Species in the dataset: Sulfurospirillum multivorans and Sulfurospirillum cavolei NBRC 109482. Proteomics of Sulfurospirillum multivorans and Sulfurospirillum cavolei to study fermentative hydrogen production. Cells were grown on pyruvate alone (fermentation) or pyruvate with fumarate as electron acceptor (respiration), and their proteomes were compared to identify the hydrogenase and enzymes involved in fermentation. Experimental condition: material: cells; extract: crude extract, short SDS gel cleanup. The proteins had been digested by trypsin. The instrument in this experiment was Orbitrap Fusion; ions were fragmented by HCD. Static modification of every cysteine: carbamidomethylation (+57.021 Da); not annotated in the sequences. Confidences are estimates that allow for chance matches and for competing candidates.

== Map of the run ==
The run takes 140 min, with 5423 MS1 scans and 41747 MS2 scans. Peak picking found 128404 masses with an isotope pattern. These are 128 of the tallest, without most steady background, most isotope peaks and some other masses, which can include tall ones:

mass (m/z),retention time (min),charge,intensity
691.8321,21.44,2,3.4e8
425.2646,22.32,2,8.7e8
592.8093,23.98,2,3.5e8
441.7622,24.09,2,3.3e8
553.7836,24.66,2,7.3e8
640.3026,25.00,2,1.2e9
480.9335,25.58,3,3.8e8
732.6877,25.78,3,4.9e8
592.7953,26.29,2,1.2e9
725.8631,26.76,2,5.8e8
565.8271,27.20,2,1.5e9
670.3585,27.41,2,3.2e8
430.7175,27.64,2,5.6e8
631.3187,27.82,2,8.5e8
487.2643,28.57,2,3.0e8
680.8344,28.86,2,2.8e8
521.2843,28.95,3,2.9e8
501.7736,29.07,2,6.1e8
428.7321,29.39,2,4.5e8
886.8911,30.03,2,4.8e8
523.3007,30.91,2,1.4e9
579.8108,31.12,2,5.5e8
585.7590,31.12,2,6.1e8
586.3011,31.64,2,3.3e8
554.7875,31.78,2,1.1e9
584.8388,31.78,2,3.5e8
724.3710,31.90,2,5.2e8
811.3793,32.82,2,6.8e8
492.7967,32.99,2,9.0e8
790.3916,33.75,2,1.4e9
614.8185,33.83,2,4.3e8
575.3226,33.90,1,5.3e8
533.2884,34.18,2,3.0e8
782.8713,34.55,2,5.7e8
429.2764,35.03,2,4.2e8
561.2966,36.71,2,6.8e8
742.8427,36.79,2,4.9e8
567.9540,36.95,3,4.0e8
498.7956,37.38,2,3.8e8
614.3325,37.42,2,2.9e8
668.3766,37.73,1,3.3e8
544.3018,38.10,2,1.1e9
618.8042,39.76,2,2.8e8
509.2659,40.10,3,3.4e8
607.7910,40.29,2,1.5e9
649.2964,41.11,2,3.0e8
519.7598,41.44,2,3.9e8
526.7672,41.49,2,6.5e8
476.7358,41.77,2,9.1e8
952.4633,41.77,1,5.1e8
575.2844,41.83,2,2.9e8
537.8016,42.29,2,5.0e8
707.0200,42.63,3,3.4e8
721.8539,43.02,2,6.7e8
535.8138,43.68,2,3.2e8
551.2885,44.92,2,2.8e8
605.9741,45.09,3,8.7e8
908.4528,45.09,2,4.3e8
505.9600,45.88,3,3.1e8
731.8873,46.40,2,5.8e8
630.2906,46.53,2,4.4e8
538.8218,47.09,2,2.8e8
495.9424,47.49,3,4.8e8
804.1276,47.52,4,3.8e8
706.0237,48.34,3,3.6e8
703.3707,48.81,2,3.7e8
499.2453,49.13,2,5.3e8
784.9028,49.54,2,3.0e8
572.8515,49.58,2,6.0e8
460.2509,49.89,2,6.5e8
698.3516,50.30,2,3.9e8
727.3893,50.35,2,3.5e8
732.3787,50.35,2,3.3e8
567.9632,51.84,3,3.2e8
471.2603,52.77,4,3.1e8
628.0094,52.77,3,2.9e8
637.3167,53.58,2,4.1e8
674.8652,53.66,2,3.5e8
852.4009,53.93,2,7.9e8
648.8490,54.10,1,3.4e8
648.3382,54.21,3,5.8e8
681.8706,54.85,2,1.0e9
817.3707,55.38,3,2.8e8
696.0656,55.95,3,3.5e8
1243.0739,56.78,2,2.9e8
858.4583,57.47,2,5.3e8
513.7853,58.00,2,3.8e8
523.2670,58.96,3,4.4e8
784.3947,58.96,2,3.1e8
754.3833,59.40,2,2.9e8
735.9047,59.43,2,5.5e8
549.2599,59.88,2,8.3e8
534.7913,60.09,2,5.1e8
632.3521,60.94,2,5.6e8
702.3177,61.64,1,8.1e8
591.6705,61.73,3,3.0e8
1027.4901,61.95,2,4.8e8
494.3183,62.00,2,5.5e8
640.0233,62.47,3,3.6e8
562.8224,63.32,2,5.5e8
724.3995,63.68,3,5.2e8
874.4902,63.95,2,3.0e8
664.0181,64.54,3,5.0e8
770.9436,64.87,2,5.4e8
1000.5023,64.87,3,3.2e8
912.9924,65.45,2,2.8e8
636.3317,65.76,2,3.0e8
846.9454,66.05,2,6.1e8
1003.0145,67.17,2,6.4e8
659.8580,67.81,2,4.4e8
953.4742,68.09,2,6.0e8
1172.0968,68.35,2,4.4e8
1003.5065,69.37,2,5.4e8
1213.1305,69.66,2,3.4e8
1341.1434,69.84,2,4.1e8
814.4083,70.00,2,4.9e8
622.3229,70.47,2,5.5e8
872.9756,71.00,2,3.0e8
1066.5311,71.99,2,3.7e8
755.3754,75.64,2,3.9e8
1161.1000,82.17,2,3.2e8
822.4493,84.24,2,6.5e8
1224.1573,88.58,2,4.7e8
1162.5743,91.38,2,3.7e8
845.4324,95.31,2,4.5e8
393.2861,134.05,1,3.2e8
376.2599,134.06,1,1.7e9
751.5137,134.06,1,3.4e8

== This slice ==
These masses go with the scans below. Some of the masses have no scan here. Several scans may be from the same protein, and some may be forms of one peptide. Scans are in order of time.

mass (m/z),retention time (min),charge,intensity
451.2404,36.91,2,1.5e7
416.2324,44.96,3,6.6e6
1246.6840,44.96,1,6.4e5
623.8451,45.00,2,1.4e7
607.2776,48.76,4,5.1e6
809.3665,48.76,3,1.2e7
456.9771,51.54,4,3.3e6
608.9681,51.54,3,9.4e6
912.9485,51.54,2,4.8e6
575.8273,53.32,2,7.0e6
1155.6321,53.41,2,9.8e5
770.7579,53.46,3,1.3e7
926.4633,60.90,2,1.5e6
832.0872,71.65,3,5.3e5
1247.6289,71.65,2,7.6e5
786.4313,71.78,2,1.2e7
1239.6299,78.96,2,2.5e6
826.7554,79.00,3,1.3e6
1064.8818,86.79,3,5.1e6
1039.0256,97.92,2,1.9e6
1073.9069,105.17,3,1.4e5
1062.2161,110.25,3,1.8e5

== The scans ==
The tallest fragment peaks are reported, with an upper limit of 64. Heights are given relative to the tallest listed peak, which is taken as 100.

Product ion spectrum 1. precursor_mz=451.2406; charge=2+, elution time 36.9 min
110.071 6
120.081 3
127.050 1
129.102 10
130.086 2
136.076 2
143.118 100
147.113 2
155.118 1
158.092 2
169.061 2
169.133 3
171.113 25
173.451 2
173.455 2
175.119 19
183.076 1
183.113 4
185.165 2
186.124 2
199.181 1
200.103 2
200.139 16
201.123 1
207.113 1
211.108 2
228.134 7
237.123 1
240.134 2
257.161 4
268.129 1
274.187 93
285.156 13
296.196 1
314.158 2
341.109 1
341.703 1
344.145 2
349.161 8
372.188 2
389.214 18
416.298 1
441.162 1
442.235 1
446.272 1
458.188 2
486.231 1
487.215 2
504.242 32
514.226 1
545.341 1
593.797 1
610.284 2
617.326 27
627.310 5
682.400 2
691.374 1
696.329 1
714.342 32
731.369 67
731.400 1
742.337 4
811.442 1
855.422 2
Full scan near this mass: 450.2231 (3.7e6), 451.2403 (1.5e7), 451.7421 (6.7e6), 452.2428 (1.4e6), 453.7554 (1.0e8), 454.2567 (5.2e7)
ID: GLNLDDVR
Assignment confidence: almost certain, 99%
Source protein: 4-hydroxy-tetrahydrodipicolinate reductase (dapB, A0AA86AL77)
Peak assignments: 175.119 = y1+, 274.187 = y2+, 389.214 = y3+, 504.242 = y4+, 617.326 = y5+, 731.369 = y6+, 171.113 = b2+, 285.156 = b3+, 158.092 = y1-NH3+, 372.188 = y3-NH3+, 486.231 = y4-H2O+, 487.215 = y4-NH3+, 714.342 = y6-NH3+, 268.129 = b3-NH3+, 610.284 = b6-H2O+, 143.118 = a2+, 257.161 = a3+, 442.235 = parent-H2O++, 200.139 = LN-CO internal, 228.134 = LN internal, 344.145 = LDD internal, 458.188 = NLDD internal

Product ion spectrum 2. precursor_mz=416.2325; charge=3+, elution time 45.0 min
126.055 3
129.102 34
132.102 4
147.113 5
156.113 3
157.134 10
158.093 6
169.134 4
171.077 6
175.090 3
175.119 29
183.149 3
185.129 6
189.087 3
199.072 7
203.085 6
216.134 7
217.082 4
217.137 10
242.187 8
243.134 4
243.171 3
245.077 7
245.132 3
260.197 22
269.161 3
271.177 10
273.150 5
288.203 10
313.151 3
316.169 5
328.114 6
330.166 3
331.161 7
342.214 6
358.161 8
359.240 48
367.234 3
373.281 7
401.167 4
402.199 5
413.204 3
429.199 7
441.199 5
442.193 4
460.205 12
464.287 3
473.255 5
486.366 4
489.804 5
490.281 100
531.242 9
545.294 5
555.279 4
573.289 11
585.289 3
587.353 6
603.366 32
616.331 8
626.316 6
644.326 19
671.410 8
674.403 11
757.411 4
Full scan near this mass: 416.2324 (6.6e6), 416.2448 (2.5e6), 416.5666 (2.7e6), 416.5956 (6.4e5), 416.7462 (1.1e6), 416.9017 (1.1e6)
ID: SKDEIAIMALR
Assignment confidence: almost certain, 99%
Source protein: 4-hydroxy-tetrahydrodipicolinate reductase (dapB, A0AA86AL77)
Peak assignments: 175.119 = y1+, 288.203 = y2+, 359.240 = y3+, 490.281 = y4+, 603.366 = y5+, 674.403 = y6+, 216.134 = b2+, 331.161 = b3+, 460.205 = b4+, 573.289 = b5+, 644.326 = b6+, 757.411 = b7+, 158.093 = y1-NH3+, 271.177 = y2-NH3+, 342.214 = y3-NH3+, 473.255 = y4-NH3+, 313.151 = b3-H2O+, 442.193 = b4-H2O+, 555.279 = b5-H2O+, 626.316 = b6-H2O+, 545.294 = a5+, 616.331 = a6+, 157.134 = IA-CO internal, 175.090 = MA-CO internal, 185.129 = IA internal, 203.085 = MA internal, 217.082 = DE-CO internal, 217.137 = IM-CO internal, 243.134 = EI internal, 245.077 = DE internal, 245.132 = IM internal, 316.169 = AIM internal, 358.161 = DEI internal, 429.199 = DEIA internal

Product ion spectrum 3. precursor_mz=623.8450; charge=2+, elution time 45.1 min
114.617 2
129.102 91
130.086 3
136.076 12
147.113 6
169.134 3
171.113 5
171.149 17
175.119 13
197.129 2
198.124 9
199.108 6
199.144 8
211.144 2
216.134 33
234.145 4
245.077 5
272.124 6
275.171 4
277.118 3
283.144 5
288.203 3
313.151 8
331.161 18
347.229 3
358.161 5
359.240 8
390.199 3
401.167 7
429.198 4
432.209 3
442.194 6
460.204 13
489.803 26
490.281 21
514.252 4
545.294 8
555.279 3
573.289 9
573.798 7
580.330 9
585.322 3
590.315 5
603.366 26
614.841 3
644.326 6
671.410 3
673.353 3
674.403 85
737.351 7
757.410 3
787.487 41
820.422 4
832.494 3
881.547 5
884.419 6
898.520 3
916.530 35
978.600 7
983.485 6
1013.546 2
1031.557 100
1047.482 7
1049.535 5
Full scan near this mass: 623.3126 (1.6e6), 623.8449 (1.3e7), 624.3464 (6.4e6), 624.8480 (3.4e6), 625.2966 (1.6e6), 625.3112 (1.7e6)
The same neutral mass as scan 2, in a different charge state and at about the same time. Shared peaks include that scan's b6+, b7+, y1+, y2+, y3+, y4+, y5+ and y6+.
ID: SKDEIAIMALR
Assignment confidence: almost certain, 99%
Source protein: 4-hydroxy-tetrahydrodipicolinate reductase (dapB, A0AA86AL77)
Peak assignments: 175.119 = y1+, 288.203 = y2+, 359.240 = y3+, 490.281 = y4+, 603.366 = y5+, 674.403 = y6+, 787.487 = y7+, 916.530 = y8+, 1031.557 = y9+, 580.330 = y10++, 216.134 = b2+, 331.161 = b3+, 460.204 = b4+, 573.289 = b5+, 644.326 = b6+, 757.410 = b7+, 898.520 = y8-H2O+, 1013.546 = y9-H2O+, 198.124 = b2-H2O+, 199.108 = b2-NH3+, 313.151 = b3-H2O+, 442.194 = b4-H2O+, 555.279 = b5-H2O+, 432.209 = a4+, 545.294 = a5+, 614.841 = parent-H2O++, 245.077 = DE internal, 358.161 = DEI internal, 429.198 = DEIA internal

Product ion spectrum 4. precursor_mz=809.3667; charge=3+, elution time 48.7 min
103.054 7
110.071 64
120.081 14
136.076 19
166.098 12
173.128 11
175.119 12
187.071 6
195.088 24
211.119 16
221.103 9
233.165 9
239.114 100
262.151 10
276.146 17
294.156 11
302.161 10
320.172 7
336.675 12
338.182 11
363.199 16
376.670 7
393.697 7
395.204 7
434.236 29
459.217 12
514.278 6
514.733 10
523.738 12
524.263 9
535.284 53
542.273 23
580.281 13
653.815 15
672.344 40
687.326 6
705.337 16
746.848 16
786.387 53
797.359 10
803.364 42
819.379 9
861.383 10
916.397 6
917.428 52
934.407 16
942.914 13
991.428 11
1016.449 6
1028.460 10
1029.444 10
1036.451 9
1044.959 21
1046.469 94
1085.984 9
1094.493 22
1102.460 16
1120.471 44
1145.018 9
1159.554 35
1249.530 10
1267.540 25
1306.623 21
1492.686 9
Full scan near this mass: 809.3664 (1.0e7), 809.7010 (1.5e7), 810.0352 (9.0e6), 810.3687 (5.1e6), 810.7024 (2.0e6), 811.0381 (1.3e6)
ID: HTVGFYNDGEFIEMNHTATSR
Assignment confidence: almost certain, 99%
Source protein: 4-hydroxy-tetrahydrodipicolinate reductase (dapB, A0AA86AL77)
Peak assignments: 175.119 = y1+, 262.151 = y2+, 363.199 = y3+, 434.236 = y4+, 535.284 = y5+, 672.344 = y6+, 336.675 = y6++, 786.387 = y7+, 393.697 = y7++, 917.428 = y8+, 459.217 = y8++, 1046.469 = y9+, 523.738 = y9++, 1159.554 = y10+, 580.281 = y10++, 1306.623 = y11+, 653.815 = y11++, 1492.686 = y13+, 746.848 = y13++, 861.383 = y15++, 942.914 = y16++, 1016.449 = y17++, 1044.959 = y18++, 1094.493 = y19++, 1145.018 = y20++, 239.114 = b2+, 338.182 = b3+, 395.204 = b4+, 542.273 = b5+, 705.337 = b6+, 819.379 = b7+, 934.407 = b8+, 991.428 = b9+, 1120.471 = b10+, 1267.540 = b11+, 1028.460 = y9-H2O+, 1029.444 = y9-NH3+, 514.733 = y9-H2O++, 1036.451 = y18-NH3++, 1085.984 = y19-NH3++, 221.103 = b2-H2O+, 320.172 = b3-H2O+, 524.263 = b5-H2O+, 687.326 = b6-H2O+, 916.397 = b8-H2O+, 1102.460 = b10-H2O+, 1249.530 = b11-H2O+, 211.119 = a2+, 514.278 = a5+, 803.364 = parent-H2O+++, 187.071 = GE internal, 110.071 = imm. H, 120.081 = imm. F, 136.076 = imm. Y

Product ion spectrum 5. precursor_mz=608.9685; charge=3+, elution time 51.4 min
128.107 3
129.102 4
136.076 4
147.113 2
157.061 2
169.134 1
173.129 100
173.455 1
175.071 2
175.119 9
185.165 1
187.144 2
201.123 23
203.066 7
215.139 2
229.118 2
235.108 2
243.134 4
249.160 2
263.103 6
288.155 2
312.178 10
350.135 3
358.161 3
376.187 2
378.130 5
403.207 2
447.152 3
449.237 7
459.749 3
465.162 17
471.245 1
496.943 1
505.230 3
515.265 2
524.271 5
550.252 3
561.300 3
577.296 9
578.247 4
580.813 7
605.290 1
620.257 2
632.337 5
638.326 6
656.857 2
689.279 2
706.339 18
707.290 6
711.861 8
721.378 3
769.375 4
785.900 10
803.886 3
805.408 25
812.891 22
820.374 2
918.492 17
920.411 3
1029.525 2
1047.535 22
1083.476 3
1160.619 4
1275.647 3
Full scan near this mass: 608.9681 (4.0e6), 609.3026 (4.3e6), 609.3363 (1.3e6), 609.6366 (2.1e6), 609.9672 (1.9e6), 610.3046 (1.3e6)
ID: SLSDFDIEIVEQHHR
Assignment confidence: almost certain, 99%
Source protein: 4-hydroxy-tetrahydrodipicolinate reductase (dapB, A0AA86AL77)
Peak assignments: 175.119 = y1+, 312.178 = y2+, 449.237 = y3+, 577.296 = y4+, 706.339 = y5+, 805.408 = y6+, 403.207 = y6++, 918.492 = y7+, 459.749 = y7++, 1047.535 = y8+, 524.271 = y8++, 1160.619 = y9+, 580.813 = y9++, 1275.647 = y10+, 638.326 = y10++, 711.861 = y11++, 769.375 = y12++, 812.891 = y13++, 201.123 = b2+, 288.155 = b3+, 550.252 = b5+, 1029.525 = y8-H2O+, 515.265 = y8-H2O++, 803.886 = y13-H2O++, 173.129 = a2+, 175.071 = SD-CO internal, 203.066 = SD internal, 215.139 = IE-CO internal, 229.118 = DI internal, 235.108 = DF-CO internal, 243.134 = IE internal, 263.103 = DF internal, 350.135 = SDF internal, 358.161 = DIE internal, 376.187 = FDI internal, 378.130 = DFD internal, 465.162 = SDFD internal, 471.245 = DIEI internal, 505.230 = FDIE internal

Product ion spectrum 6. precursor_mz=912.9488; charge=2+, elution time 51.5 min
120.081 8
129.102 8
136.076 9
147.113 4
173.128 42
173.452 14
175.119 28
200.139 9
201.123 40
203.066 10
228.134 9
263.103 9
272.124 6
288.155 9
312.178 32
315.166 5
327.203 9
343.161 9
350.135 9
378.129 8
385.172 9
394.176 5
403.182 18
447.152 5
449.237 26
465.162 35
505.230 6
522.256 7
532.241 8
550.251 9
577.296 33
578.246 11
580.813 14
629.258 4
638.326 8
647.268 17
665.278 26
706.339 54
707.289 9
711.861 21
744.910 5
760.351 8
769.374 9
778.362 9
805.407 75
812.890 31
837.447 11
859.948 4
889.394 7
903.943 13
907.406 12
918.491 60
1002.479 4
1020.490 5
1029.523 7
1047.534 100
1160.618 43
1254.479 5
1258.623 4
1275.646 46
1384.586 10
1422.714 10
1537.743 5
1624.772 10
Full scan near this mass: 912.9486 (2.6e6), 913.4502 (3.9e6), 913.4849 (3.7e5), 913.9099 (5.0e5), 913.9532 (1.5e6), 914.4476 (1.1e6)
Same neutral mass as scan 5, in a different charge state and at about the same time. The peaks in common include that scan's y8+, y9+, y9++, y10+, y10++, y11++, y12++ and y13++.
ID: SLSDFDIEIVEQHHR
Assignment confidence: almost certain, 99%
Source protein: 4-hydroxy-tetrahydrodipicolinate reductase (dapB, A0AA86AL77)
Peak assignments: 175.119 = y1+, 312.178 = y2+, 449.237 = y3+, 577.296 = y4+, 706.339 = y5+, 805.407 = y6+, 918.491 = y7+, 1047.534 = y8+, 1160.618 = y9+, 580.813 = y9++, 1275.646 = y10+, 638.326 = y10++, 1422.714 = y11+, 711.861 = y11++, 1537.743 = y12+, 769.374 = y12++, 1624.772 = y13+, 812.890 = y13++, 201.123 = b2+, 288.155 = b3+, 403.182 = b4+, 550.251 = b5+, 665.278 = b6+, 778.362 = b7+, 907.406 = b8+, 1020.490 = b9+, 1029.523 = y8-H2O+, 1258.623 = y10-NH3+, 385.172 = b4-H2O+, 532.241 = b5-H2O+, 647.268 = b6-H2O+, 760.351 = b7-H2O+, 889.394 = b8-H2O+, 1002.479 = b9-H2O+, 173.128 = a2+, 522.256 = a5+, 903.943 = parent-H2O++, 203.066 = SD internal, 263.103 = DF internal, 350.135 = SDF internal, 378.129 = DFD internal, 465.162 = SDFD internal, 505.230 = FDIE internal, 120.081 = imm. F

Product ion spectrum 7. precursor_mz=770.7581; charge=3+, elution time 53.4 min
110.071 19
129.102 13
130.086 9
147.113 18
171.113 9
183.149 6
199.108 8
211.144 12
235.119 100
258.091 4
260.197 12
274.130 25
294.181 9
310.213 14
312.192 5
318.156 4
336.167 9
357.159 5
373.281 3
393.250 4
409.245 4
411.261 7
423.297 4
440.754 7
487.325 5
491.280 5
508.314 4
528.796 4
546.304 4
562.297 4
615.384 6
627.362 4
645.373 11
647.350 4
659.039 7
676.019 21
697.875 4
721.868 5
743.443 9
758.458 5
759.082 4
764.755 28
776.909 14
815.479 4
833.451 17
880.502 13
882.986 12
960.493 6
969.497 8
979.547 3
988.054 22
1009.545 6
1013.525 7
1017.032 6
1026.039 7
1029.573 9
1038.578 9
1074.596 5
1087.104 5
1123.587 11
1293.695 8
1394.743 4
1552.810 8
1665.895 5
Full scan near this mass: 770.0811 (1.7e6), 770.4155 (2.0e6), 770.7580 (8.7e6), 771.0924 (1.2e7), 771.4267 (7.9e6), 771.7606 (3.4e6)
ID: HPTPLVIGTTGLNEHQQNLLK
Assignment confidence: almost certain, 99%
Source protein: 4-hydroxy-tetrahydrodipicolinate reductase (dapB, A0AA86AL77)
Peak assignments: 147.113 = y1+, 260.197 = y2+, 373.281 = y3+, 487.325 = y4+, 615.384 = y5+, 743.443 = y6+, 880.502 = y7+, 440.754 = y7++, 1009.545 = y8+, 1123.587 = y9+, 562.297 = y9++, 1293.695 = y11+, 647.350 = y11++, 1394.743 = y12+, 697.875 = y12++, 1552.810 = y14+, 776.909 = y14++, 1665.895 = y15+, 833.451 = y15++, 882.986 = y16++, 988.054 = y18++, 659.039 = y18+++, 1038.578 = y19++, 1087.104 = y20++, 235.119 = b2+, 336.167 = b3+, 546.304 = b5+, 645.373 = b6+, 758.458 = b7+, 815.479 = b8+, 1074.596 = b11+, 969.497 = b18++, 1026.039 = b19++, 129.102 = y1-H2O+, 130.086 = y1-NH3+, 979.547 = y18-NH3++, 1029.573 = y19-H2O++, 318.156 = b3-H2O+, 627.362 = b6-H2O+, 528.796 = b11-H2O++, 960.493 = b18-H2O++, 1017.032 = b19-H2O++, 764.755 = parent-H2O+++, 171.113 = IG internal, 183.149 = PL-CO internal, 199.108 = PT internal, 211.144 = PL internal, 294.181 = TPL-H2O internal, 310.213 = PLV internal, 312.192 = TPL internal, 409.245 = PTPL internal, 411.261 = TPLV internal, 423.297 = PLVI internal, 508.314 = PTPLV internal, 110.071 = imm. H

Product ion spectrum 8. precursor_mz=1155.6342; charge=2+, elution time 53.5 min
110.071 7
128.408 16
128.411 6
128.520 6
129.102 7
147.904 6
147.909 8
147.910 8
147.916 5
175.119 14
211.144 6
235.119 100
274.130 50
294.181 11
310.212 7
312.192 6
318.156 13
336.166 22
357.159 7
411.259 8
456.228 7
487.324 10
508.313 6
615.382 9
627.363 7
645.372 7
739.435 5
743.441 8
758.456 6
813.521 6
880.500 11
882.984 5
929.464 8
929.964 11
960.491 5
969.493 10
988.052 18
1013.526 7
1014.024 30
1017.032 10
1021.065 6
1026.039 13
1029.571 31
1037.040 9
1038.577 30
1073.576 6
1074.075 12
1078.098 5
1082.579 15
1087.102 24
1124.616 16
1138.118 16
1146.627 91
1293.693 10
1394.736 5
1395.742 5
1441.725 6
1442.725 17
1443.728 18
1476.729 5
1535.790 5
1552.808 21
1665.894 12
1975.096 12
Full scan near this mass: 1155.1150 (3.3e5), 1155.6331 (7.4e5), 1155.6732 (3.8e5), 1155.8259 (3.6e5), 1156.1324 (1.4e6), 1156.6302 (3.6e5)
The same neutral mass as scan 7, in a different charge state and at about the same time. The peaks in common include scan 7's y11+, y12+, y14+, y15+, y16++, y18++, y19++ and y20++.
ID: HPTPLVIGTTGLNEHQQNLLK
Assignment confidence: almost certain, 99%
Source protein: 4-hydroxy-tetrahydrodipicolinate reductase (dapB, A0AA86AL77)
Peak assignments: 487.324 = y4+, 615.382 = y5+, 743.441 = y6+, 880.500 = y7+, 1293.693 = y11+, 1394.736 = y12+, 1552.808 = y14+, 1665.894 = y15+, 882.984 = y16++, 1975.096 = y18+, 988.052 = y18++, 1038.577 = y19++, 1087.102 = y20++, 235.119 = b2+, 336.166 = b3+, 645.372 = b6+, 758.456 = b7+, 969.493 = b18++, 1026.039 = b19++, 1082.579 = b20++, 129.102 = y1-H2O+, 1535.790 = y14-NH3+, 1029.571 = y19-H2O++, 1078.098 = y20-H2O++, 318.156 = b3-H2O+, 627.363 = b6-H2O+, 960.491 = b18-H2O++, 1017.032 = b19-H2O++, 1073.576 = b20-H2O++, 1074.075 = b20-NH3++, 1146.627 = parent-H2O++, 211.144 = PL internal, 294.181 = TPL-H2O internal, 310.212 = PLV internal, 312.192 = TPL internal, 411.259 = TPLV internal, 508.313 = PTPLV internal, 110.071 = imm. H, 1395.742 = y12+ M+1

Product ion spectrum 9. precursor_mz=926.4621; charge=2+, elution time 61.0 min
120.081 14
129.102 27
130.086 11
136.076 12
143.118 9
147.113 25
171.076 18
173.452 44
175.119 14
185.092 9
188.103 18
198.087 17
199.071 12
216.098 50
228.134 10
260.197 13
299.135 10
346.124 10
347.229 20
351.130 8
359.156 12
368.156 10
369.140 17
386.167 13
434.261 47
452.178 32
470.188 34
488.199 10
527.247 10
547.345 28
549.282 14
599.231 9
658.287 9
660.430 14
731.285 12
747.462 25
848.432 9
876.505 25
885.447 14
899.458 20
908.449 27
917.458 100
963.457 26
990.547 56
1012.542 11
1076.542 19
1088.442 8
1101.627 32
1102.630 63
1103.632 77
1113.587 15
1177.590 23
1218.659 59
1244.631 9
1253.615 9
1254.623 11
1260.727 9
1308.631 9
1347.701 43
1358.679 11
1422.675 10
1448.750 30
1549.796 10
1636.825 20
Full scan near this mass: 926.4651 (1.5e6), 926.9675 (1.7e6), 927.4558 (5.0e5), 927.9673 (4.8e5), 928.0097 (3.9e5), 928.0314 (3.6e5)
ID: QSSTTEDLNESLLSSLK
Assignment confidence: almost certain, 99%
Source protein: Uncharacterized protein (SMUL_1031, A0AA86E1Z0)
Peak assignments: 147.113 = y1+, 260.197 = y2+, 347.229 = y3+, 434.261 = y4+, 547.345 = y5+, 660.430 = y6+, 747.462 = y7+, 876.505 = y8+, 990.547 = y9+, 1103.632 = y10+, 1218.659 = y11+, 1347.701 = y12+, 1448.750 = y13+, 1549.796 = y14+, 1636.825 = y15+, 216.098 = b2+, 129.102 = y1-H2O+, 130.086 = y1-NH3+, 198.087 = b2-H2O+, 199.071 = b2-NH3+, 386.167 = b4-H2O+, 488.199 = b5-NH3+, 731.285 = b7-H2O+, 1088.442 = b10-NH3+, 188.103 = a2+, 917.458 = parent-H2O++, 228.134 = LN internal, 346.124 = TED internal

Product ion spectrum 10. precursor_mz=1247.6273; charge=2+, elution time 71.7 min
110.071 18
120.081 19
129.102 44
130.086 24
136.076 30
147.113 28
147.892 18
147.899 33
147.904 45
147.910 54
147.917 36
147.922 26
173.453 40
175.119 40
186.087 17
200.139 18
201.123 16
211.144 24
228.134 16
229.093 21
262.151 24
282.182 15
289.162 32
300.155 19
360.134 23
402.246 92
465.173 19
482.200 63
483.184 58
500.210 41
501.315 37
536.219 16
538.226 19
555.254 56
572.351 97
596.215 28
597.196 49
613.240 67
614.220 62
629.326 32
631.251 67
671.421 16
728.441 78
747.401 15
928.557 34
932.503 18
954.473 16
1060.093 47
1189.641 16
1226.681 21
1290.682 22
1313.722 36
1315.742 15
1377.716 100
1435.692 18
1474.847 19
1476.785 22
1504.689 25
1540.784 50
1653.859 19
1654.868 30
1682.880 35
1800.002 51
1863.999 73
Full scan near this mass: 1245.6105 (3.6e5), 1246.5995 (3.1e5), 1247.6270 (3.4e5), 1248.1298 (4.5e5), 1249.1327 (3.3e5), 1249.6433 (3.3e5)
ID: EAANNMPILYSTNM[Oxidation]SLGVAVLNR
Assignment confidence: almost certain, 99%
Source protein: 4-hydroxy-tetrahydrodipicolinate reductase (dapB, A0AA86AL77)
Peak assignments: 175.119 = y1+, 289.162 = y2+, 402.246 = y3+, 501.315 = y4+, 572.351 = y5+, 671.421 = y6+, 728.441 = y7+, 928.557 = y9+, 1189.641 = y11+, 1290.682 = y12+, 1377.716 = y13+, 1540.784 = y14+, 1653.859 = y15+, 1863.999 = y17+, 932.503 = y17++, 500.210 = b5+, 631.251 = b6+, 954.473 = b9+, 1226.681 = y12-CH4SO+, 1313.722 = y13-CH4SO+, 1476.785 = y14-CH4SO+, 1800.002 = y17-CH4SO+, 482.200 = b5-H2O+, 483.184 = b5-NH3+, 613.240 = b6-H2O+, 614.220 = b6-NH3+, 186.087 = AN internal, 200.139 = LN-CO internal, 201.123 = SL internal, 211.144 = PI internal, 228.134 = LN internal, 229.093 = NN internal, 360.134 = NNM internal, 136.076 = imm. Y, 1654.868 = y15+ M+1

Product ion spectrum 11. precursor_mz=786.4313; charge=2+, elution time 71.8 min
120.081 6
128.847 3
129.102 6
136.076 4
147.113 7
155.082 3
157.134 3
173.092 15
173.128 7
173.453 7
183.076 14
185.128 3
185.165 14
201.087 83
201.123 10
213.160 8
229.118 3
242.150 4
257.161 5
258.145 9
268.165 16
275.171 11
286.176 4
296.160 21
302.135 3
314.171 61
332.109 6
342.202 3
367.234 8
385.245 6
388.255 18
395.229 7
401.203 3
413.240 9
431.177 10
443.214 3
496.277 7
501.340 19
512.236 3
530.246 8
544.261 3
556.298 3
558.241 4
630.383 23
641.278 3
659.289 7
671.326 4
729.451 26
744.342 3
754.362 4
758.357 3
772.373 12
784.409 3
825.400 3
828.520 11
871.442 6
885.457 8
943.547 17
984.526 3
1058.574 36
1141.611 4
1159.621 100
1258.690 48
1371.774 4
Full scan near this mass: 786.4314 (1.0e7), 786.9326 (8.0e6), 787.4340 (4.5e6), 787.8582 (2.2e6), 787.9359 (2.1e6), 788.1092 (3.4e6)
ID: EAIVTDDVVELLQK
Assignment confidence: almost certain, 99%
Source protein: 4-hydroxy-tetrahydrodipicolinate reductase (dapB, A0AA86AL77)
Peak assignments: 147.113 = y1+, 275.171 = y2+, 388.255 = y3+, 501.340 = y4+, 630.383 = y5+, 729.451 = y6+, 828.520 = y7+, 943.547 = y8+, 1058.574 = y9+, 1159.621 = y10+, 1258.690 = y11+, 1371.774 = y12+, 201.087 = b2+, 314.171 = b3+, 413.240 = b4+, 744.342 = b7+, 129.102 = y1-H2O+, 257.161 = y2-H2O+, 258.145 = y2-NH3+, 1141.611 = y10-H2O+, 183.076 = b2-H2O+, 296.160 = b3-H2O+, 395.229 = b4-H2O+, 496.277 = b5-H2O+, 825.400 = b8-H2O+, 173.092 = a2+, 286.176 = a3+, 385.245 = a4+, 157.134 = AI-CO internal, 173.128 = VT-CO internal, 185.128 = AI internal, 185.165 = IV-CO internal, 201.123 = VT internal, 213.160 = IV internal, 229.118 = VE internal, 242.150 = LQ internal, 332.109 = TDD internal, 342.202 = VEL internal, 431.177 = VTDD internal, 443.214 = DVVE internal

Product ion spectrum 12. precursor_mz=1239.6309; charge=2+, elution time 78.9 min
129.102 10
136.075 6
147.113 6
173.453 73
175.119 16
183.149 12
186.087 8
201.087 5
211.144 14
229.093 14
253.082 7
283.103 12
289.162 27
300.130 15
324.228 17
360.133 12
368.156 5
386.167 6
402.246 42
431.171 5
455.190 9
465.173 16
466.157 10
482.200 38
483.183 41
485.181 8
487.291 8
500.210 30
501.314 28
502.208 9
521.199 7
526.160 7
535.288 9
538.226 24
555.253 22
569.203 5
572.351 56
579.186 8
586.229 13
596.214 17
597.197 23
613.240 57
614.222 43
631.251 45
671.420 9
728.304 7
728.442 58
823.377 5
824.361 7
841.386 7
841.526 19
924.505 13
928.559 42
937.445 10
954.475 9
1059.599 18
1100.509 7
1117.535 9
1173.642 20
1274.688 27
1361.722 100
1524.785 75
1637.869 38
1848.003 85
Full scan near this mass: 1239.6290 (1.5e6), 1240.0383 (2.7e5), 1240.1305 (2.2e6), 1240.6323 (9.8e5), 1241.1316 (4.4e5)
Compared with scan 10, this peptide measures about 15.99 Da lighter. The peaks in common include scan 10's y1+, y2+, y3+, y4+, y5+, y6+, y7+ and y9+. Moved by the same mass: scan 10's y11+ to 1173.642, y12+ to 1274.688, y13+ to 1361.722, y14+ to 1524.785, y15+ to 1637.869.
ID: EAANNMPILYSTNMSLGVAVLNR
Assignment confidence: almost certain, 99%
Source protein: 4-hydroxy-tetrahydrodipicolinate reductase (dapB, A0AA86AL77)
Peak assignments: 175.119 = y1+, 289.162 = y2+, 402.246 = y3+, 501.314 = y4+, 572.351 = y5+, 671.420 = y6+, 728.442 = y7+, 841.526 = y8+, 928.559 = y9+, 1059.599 = y10+, 1173.642 = y11+, 1274.688 = y12+, 1361.722 = y13+, 1524.785 = y14+, 1637.869 = y15+, 1848.003 = y17+, 924.505 = y17++, 201.087 = b2+, 386.167 = b4+, 500.210 = b5+, 631.251 = b6+, 728.304 = b7+, 841.386 = b8+, 954.475 = b9+, 1117.535 = b10+, 368.156 = b4-H2O+, 482.200 = b5-H2O+, 483.183 = b5-NH3+, 613.240 = b6-H2O+, 614.222 = b6-NH3+, 823.377 = b8-H2O+, 824.361 = b8-NH3+, 937.445 = b9-NH3+, 1100.509 = b10-NH3+, 183.149 = PI-CO internal, 186.087 = AN internal, 211.144 = PI internal, 229.093 = NN internal, 300.130 = ANN internal, 324.228 = PIL internal, 360.133 = NNM internal, 431.171 = ANNM internal, 487.291 = PILY internal, 136.075 = imm. Y

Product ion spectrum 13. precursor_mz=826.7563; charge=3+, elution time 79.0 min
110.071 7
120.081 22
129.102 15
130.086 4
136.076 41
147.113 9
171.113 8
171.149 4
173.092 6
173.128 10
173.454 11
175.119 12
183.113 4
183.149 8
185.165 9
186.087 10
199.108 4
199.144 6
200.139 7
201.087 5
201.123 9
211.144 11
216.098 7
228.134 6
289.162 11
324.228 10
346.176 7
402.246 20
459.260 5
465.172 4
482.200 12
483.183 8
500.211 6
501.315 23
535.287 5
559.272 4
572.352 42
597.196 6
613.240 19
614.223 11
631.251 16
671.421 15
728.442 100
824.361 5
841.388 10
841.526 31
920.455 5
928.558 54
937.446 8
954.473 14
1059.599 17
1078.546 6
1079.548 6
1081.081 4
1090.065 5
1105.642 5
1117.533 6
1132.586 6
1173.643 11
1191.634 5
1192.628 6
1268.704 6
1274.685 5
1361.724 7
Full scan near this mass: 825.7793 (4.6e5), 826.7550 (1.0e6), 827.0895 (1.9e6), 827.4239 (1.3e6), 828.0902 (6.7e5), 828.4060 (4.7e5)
Same neutral mass as scan 12, in a different charge state and at about the same time. Shared peaks include scan 12's y6+, y7+, y8+, y9+, y10+, y11+, y12+ and y13+.
ID: EAANNMPILYSTNMSLGVAVLNR
Assignment confidence: almost certain, 99%
Source protein: 4-hydroxy-tetrahydrodipicolinate reductase (dapB, A0AA86AL77)
Peak assignments: 175.119 = y1+, 289.162 = y2+, 402.246 = y3+, 501.315 = y4+, 572.352 = y5+, 671.421 = y6+, 728.442 = y7+, 841.526 = y8+, 928.558 = y9+, 1059.599 = y10+, 1173.643 = y11+, 1274.685 = y12+, 1361.724 = y13+, 201.087 = b2+, 500.211 = b5+, 631.251 = b6+, 841.388 = b8+, 954.473 = b9+, 1117.533 = b10+, 482.200 = b5-H2O+, 483.183 = b5-NH3+, 613.240 = b6-H2O+, 614.223 = b6-NH3+, 824.361 = b8-NH3+, 937.446 = b9-NH3+, 173.092 = a2+, 171.113 = LG internal, 173.128 = SL-CO internal, 183.113 = SL-H2O internal, 183.149 = PI-CO internal, 186.087 = AN internal, 200.139 = LN-CO internal, 201.123 = SL internal, 211.144 = PI internal, 216.098 = TN internal, 228.134 = LN internal, 324.228 = PIL internal, 136.076 = imm. Y

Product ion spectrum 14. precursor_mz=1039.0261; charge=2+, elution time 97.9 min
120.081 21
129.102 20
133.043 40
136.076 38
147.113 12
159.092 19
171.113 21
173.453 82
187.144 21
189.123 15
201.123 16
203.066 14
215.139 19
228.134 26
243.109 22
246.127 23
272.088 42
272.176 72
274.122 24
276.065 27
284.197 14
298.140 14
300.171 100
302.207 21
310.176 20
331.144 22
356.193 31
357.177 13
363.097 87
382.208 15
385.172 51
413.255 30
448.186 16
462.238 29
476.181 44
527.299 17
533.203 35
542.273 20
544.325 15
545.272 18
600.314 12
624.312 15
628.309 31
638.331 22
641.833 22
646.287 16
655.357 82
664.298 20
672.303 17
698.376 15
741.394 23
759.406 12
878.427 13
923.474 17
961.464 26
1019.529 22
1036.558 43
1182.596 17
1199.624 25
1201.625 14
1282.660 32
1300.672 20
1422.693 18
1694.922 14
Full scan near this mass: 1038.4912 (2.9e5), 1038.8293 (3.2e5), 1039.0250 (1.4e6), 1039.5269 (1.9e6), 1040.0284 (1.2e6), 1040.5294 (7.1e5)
ID: WIINQPNGLYTISDCLGL
Assignment confidence: almost certain, 99%
Source protein: 4-hydroxy-tetrahydrodipicolinate reductase (dapB, A0AA86AL77)
Peak assignments: 189.123 = y2+, 302.207 = y3+, 462.238 = y4+, 664.298 = y6+, 878.427 = y8+, 1422.693 = y13+, 300.171 = b2+, 413.255 = b3+, 527.299 = b4+, 655.357 = b5+, 923.474 = b8+, 1036.558 = b9+, 1199.624 = b10+, 1300.672 = b11+, 171.113 = y2-H2O+, 284.197 = y3-H2O+, 646.287 = y6-H2O+, 638.331 = b5-NH3+, 1019.529 = b9-NH3+, 1182.596 = b10-NH3+, 1282.660 = b11-H2O+, 272.176 = a2+, 331.144 = CLG internal, 356.193 = INQ internal, 363.097 = SDC internal, 382.208 = PNGL internal, 476.181 = ISDC internal, 545.272 = PNGLY internal, 133.043 = imm. C(cam), 136.076 = imm. Y, 159.092 = imm. W

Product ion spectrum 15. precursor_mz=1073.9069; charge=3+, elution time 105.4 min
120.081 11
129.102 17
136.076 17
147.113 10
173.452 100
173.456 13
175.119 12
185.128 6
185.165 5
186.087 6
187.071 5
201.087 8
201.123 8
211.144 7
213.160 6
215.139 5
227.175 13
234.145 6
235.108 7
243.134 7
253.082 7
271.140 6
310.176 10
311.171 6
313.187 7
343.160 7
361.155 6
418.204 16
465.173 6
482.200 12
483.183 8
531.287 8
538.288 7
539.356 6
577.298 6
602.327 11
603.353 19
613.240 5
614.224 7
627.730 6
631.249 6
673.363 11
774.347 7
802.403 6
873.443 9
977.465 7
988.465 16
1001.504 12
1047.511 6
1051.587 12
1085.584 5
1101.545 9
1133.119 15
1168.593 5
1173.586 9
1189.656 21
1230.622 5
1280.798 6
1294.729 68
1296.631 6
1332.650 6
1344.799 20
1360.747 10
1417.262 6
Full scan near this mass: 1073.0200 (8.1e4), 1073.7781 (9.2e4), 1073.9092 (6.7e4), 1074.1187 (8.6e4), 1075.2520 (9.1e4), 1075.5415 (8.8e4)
ID: EAANNMPILYSTNMSLGVAVLNRLVELASK at M+1
Assignment confidence: highly likely, 90%
Source protein: 4-hydroxy-tetrahydrodipicolinate reductase (dapB, A0AA86AL77)
Peak assignments: 147.113 = y1+, 234.145 = y2+, 1051.587 = y20++, 1133.119 = y21++, 1189.656 = y22++, 1294.729 = y24++, 1417.262 = y26++, 201.087 = b2+, 631.249 = b6+, 1230.622 = b23++, 129.102 = y1-H2O+, 201.123 = y4-NH3++, 482.200 = b5-H2O+, 483.183 = b5-NH3+, 613.240 = b6-H2O+, 614.224 = b6-NH3+, 136.076 = imm. Y

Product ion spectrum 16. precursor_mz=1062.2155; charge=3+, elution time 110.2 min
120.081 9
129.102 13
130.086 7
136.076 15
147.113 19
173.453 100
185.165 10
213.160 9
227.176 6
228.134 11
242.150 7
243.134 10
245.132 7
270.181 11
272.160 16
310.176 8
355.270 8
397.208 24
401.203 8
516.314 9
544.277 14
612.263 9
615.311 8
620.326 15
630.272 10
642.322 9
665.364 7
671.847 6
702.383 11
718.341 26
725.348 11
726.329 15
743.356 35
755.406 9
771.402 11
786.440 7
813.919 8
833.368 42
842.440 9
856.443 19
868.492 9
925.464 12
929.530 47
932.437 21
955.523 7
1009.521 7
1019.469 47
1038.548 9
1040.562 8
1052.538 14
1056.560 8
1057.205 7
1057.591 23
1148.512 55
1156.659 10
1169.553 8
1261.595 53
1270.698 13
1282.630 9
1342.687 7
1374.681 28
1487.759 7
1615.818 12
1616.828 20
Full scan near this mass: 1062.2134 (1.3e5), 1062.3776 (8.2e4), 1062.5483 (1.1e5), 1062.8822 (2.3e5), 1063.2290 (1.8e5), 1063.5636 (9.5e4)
ID: SALEDNLISLSQAQVGALLLESVDSSFSYK
Assignment confidence: almost certain, 99%
Source protein: Uncharacterized protein (SMUL_1031, A0AA86E1Z0)
Peak assignments: 147.113 = y1+, 310.176 = y2+, 397.208 = y3+, 544.277 = y4+, 718.341 = y6+, 833.368 = y7+, 932.437 = y8+, 1019.469 = y9+, 1148.512 = y10+, 1261.595 = y11+, 1374.681 = y12+, 1487.759 = y13+, 1615.818 = y15+, 1009.521 = y28+++, 272.160 = b3+, 401.203 = b4+, 630.272 = b6+, 743.356 = b7+, 856.443 = b8+, 1056.560 = b10+, 1342.687 = b13+, 129.102 = y1-H2O+, 130.086 = y1-NH3+, 612.263 = b6-H2O+, 725.348 = b7-H2O+, 726.329 = b7-NH3+, 925.464 = b9-H2O+, 1038.548 = b10-H2O+, 227.176 = LI internal, 228.134 = NL internal, 242.150 = GAL internal, 243.134 = LE internal, 120.081 = imm. F, 136.076 = imm. Y, 1616.828 = y15+ M+1

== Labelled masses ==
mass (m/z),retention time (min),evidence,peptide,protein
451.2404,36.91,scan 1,GLNLDDVR,dapB
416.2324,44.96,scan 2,SKDEIAIMALR,dapB
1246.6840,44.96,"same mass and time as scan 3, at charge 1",SKDEIAIMALR,dapB
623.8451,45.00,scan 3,SKDEIAIMALR,dapB
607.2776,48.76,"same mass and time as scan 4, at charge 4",HTVGFYNDGEFIEMNHTATSR,dapB
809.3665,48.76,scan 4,HTVGFYNDGEFIEMNHTATSR,dapB
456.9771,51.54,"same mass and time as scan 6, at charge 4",SLSDFDIEIVEQHHR,dapB
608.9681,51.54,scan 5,SLSDFDIEIVEQHHR,dapB
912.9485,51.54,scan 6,SLSDFDIEIVEQHHR,dapB
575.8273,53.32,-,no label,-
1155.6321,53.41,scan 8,HPTPLVIGTTGLNEHQQNLLK,dapB
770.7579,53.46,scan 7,HPTPLVIGTTGLNEHQQNLLK,dapB
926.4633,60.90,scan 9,QSSTTEDLNESLLSSLK,Uncharacterized protein (A0AA86E1Z0)
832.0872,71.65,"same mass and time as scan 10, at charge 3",EAANNMPILYSTNM[Oxidation]SLGVAVLNR,dapB
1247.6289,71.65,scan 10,EAANNMPILYSTNM[Oxidation]SLGVAVLNR,dapB
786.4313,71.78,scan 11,EAIVTDDVVELLQK,dapB
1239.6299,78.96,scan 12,EAANNMPILYSTNMSLGVAVLNR,dapB
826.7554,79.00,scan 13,EAANNMPILYSTNMSLGVAVLNR,dapB
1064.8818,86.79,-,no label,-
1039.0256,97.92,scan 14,WIINQPNGLYTISDCLGL,dapB
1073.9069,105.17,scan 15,EAANNMPILYSTNMSLGVAVLNRLVELASK at M+1,dapB
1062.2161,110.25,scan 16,SALEDNLISLSQAQVGALLLESVDSSFSYK,Uncharacterized protein (A0AA86E1Z0)

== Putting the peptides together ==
- Scans 1, 2, 3, 4, 5, 6, 7, 8, 10, 11, 12, 13, 14 and 15: 9 peptides of 4-hydroxy-tetrahydrodipicolinate reductase (dapB, A0AA86AL77). These scans cover residues 29-42, 65-130, 152-159, 171-181, 189-209 and 222-239 of its 239 residues.
- Scans 9 and 16: 2 peptides of Uncharacterized protein (SMUL_1031, A0AA86E1Z0). These scans cover residues 183-212 and 276-292 of its 330 residues.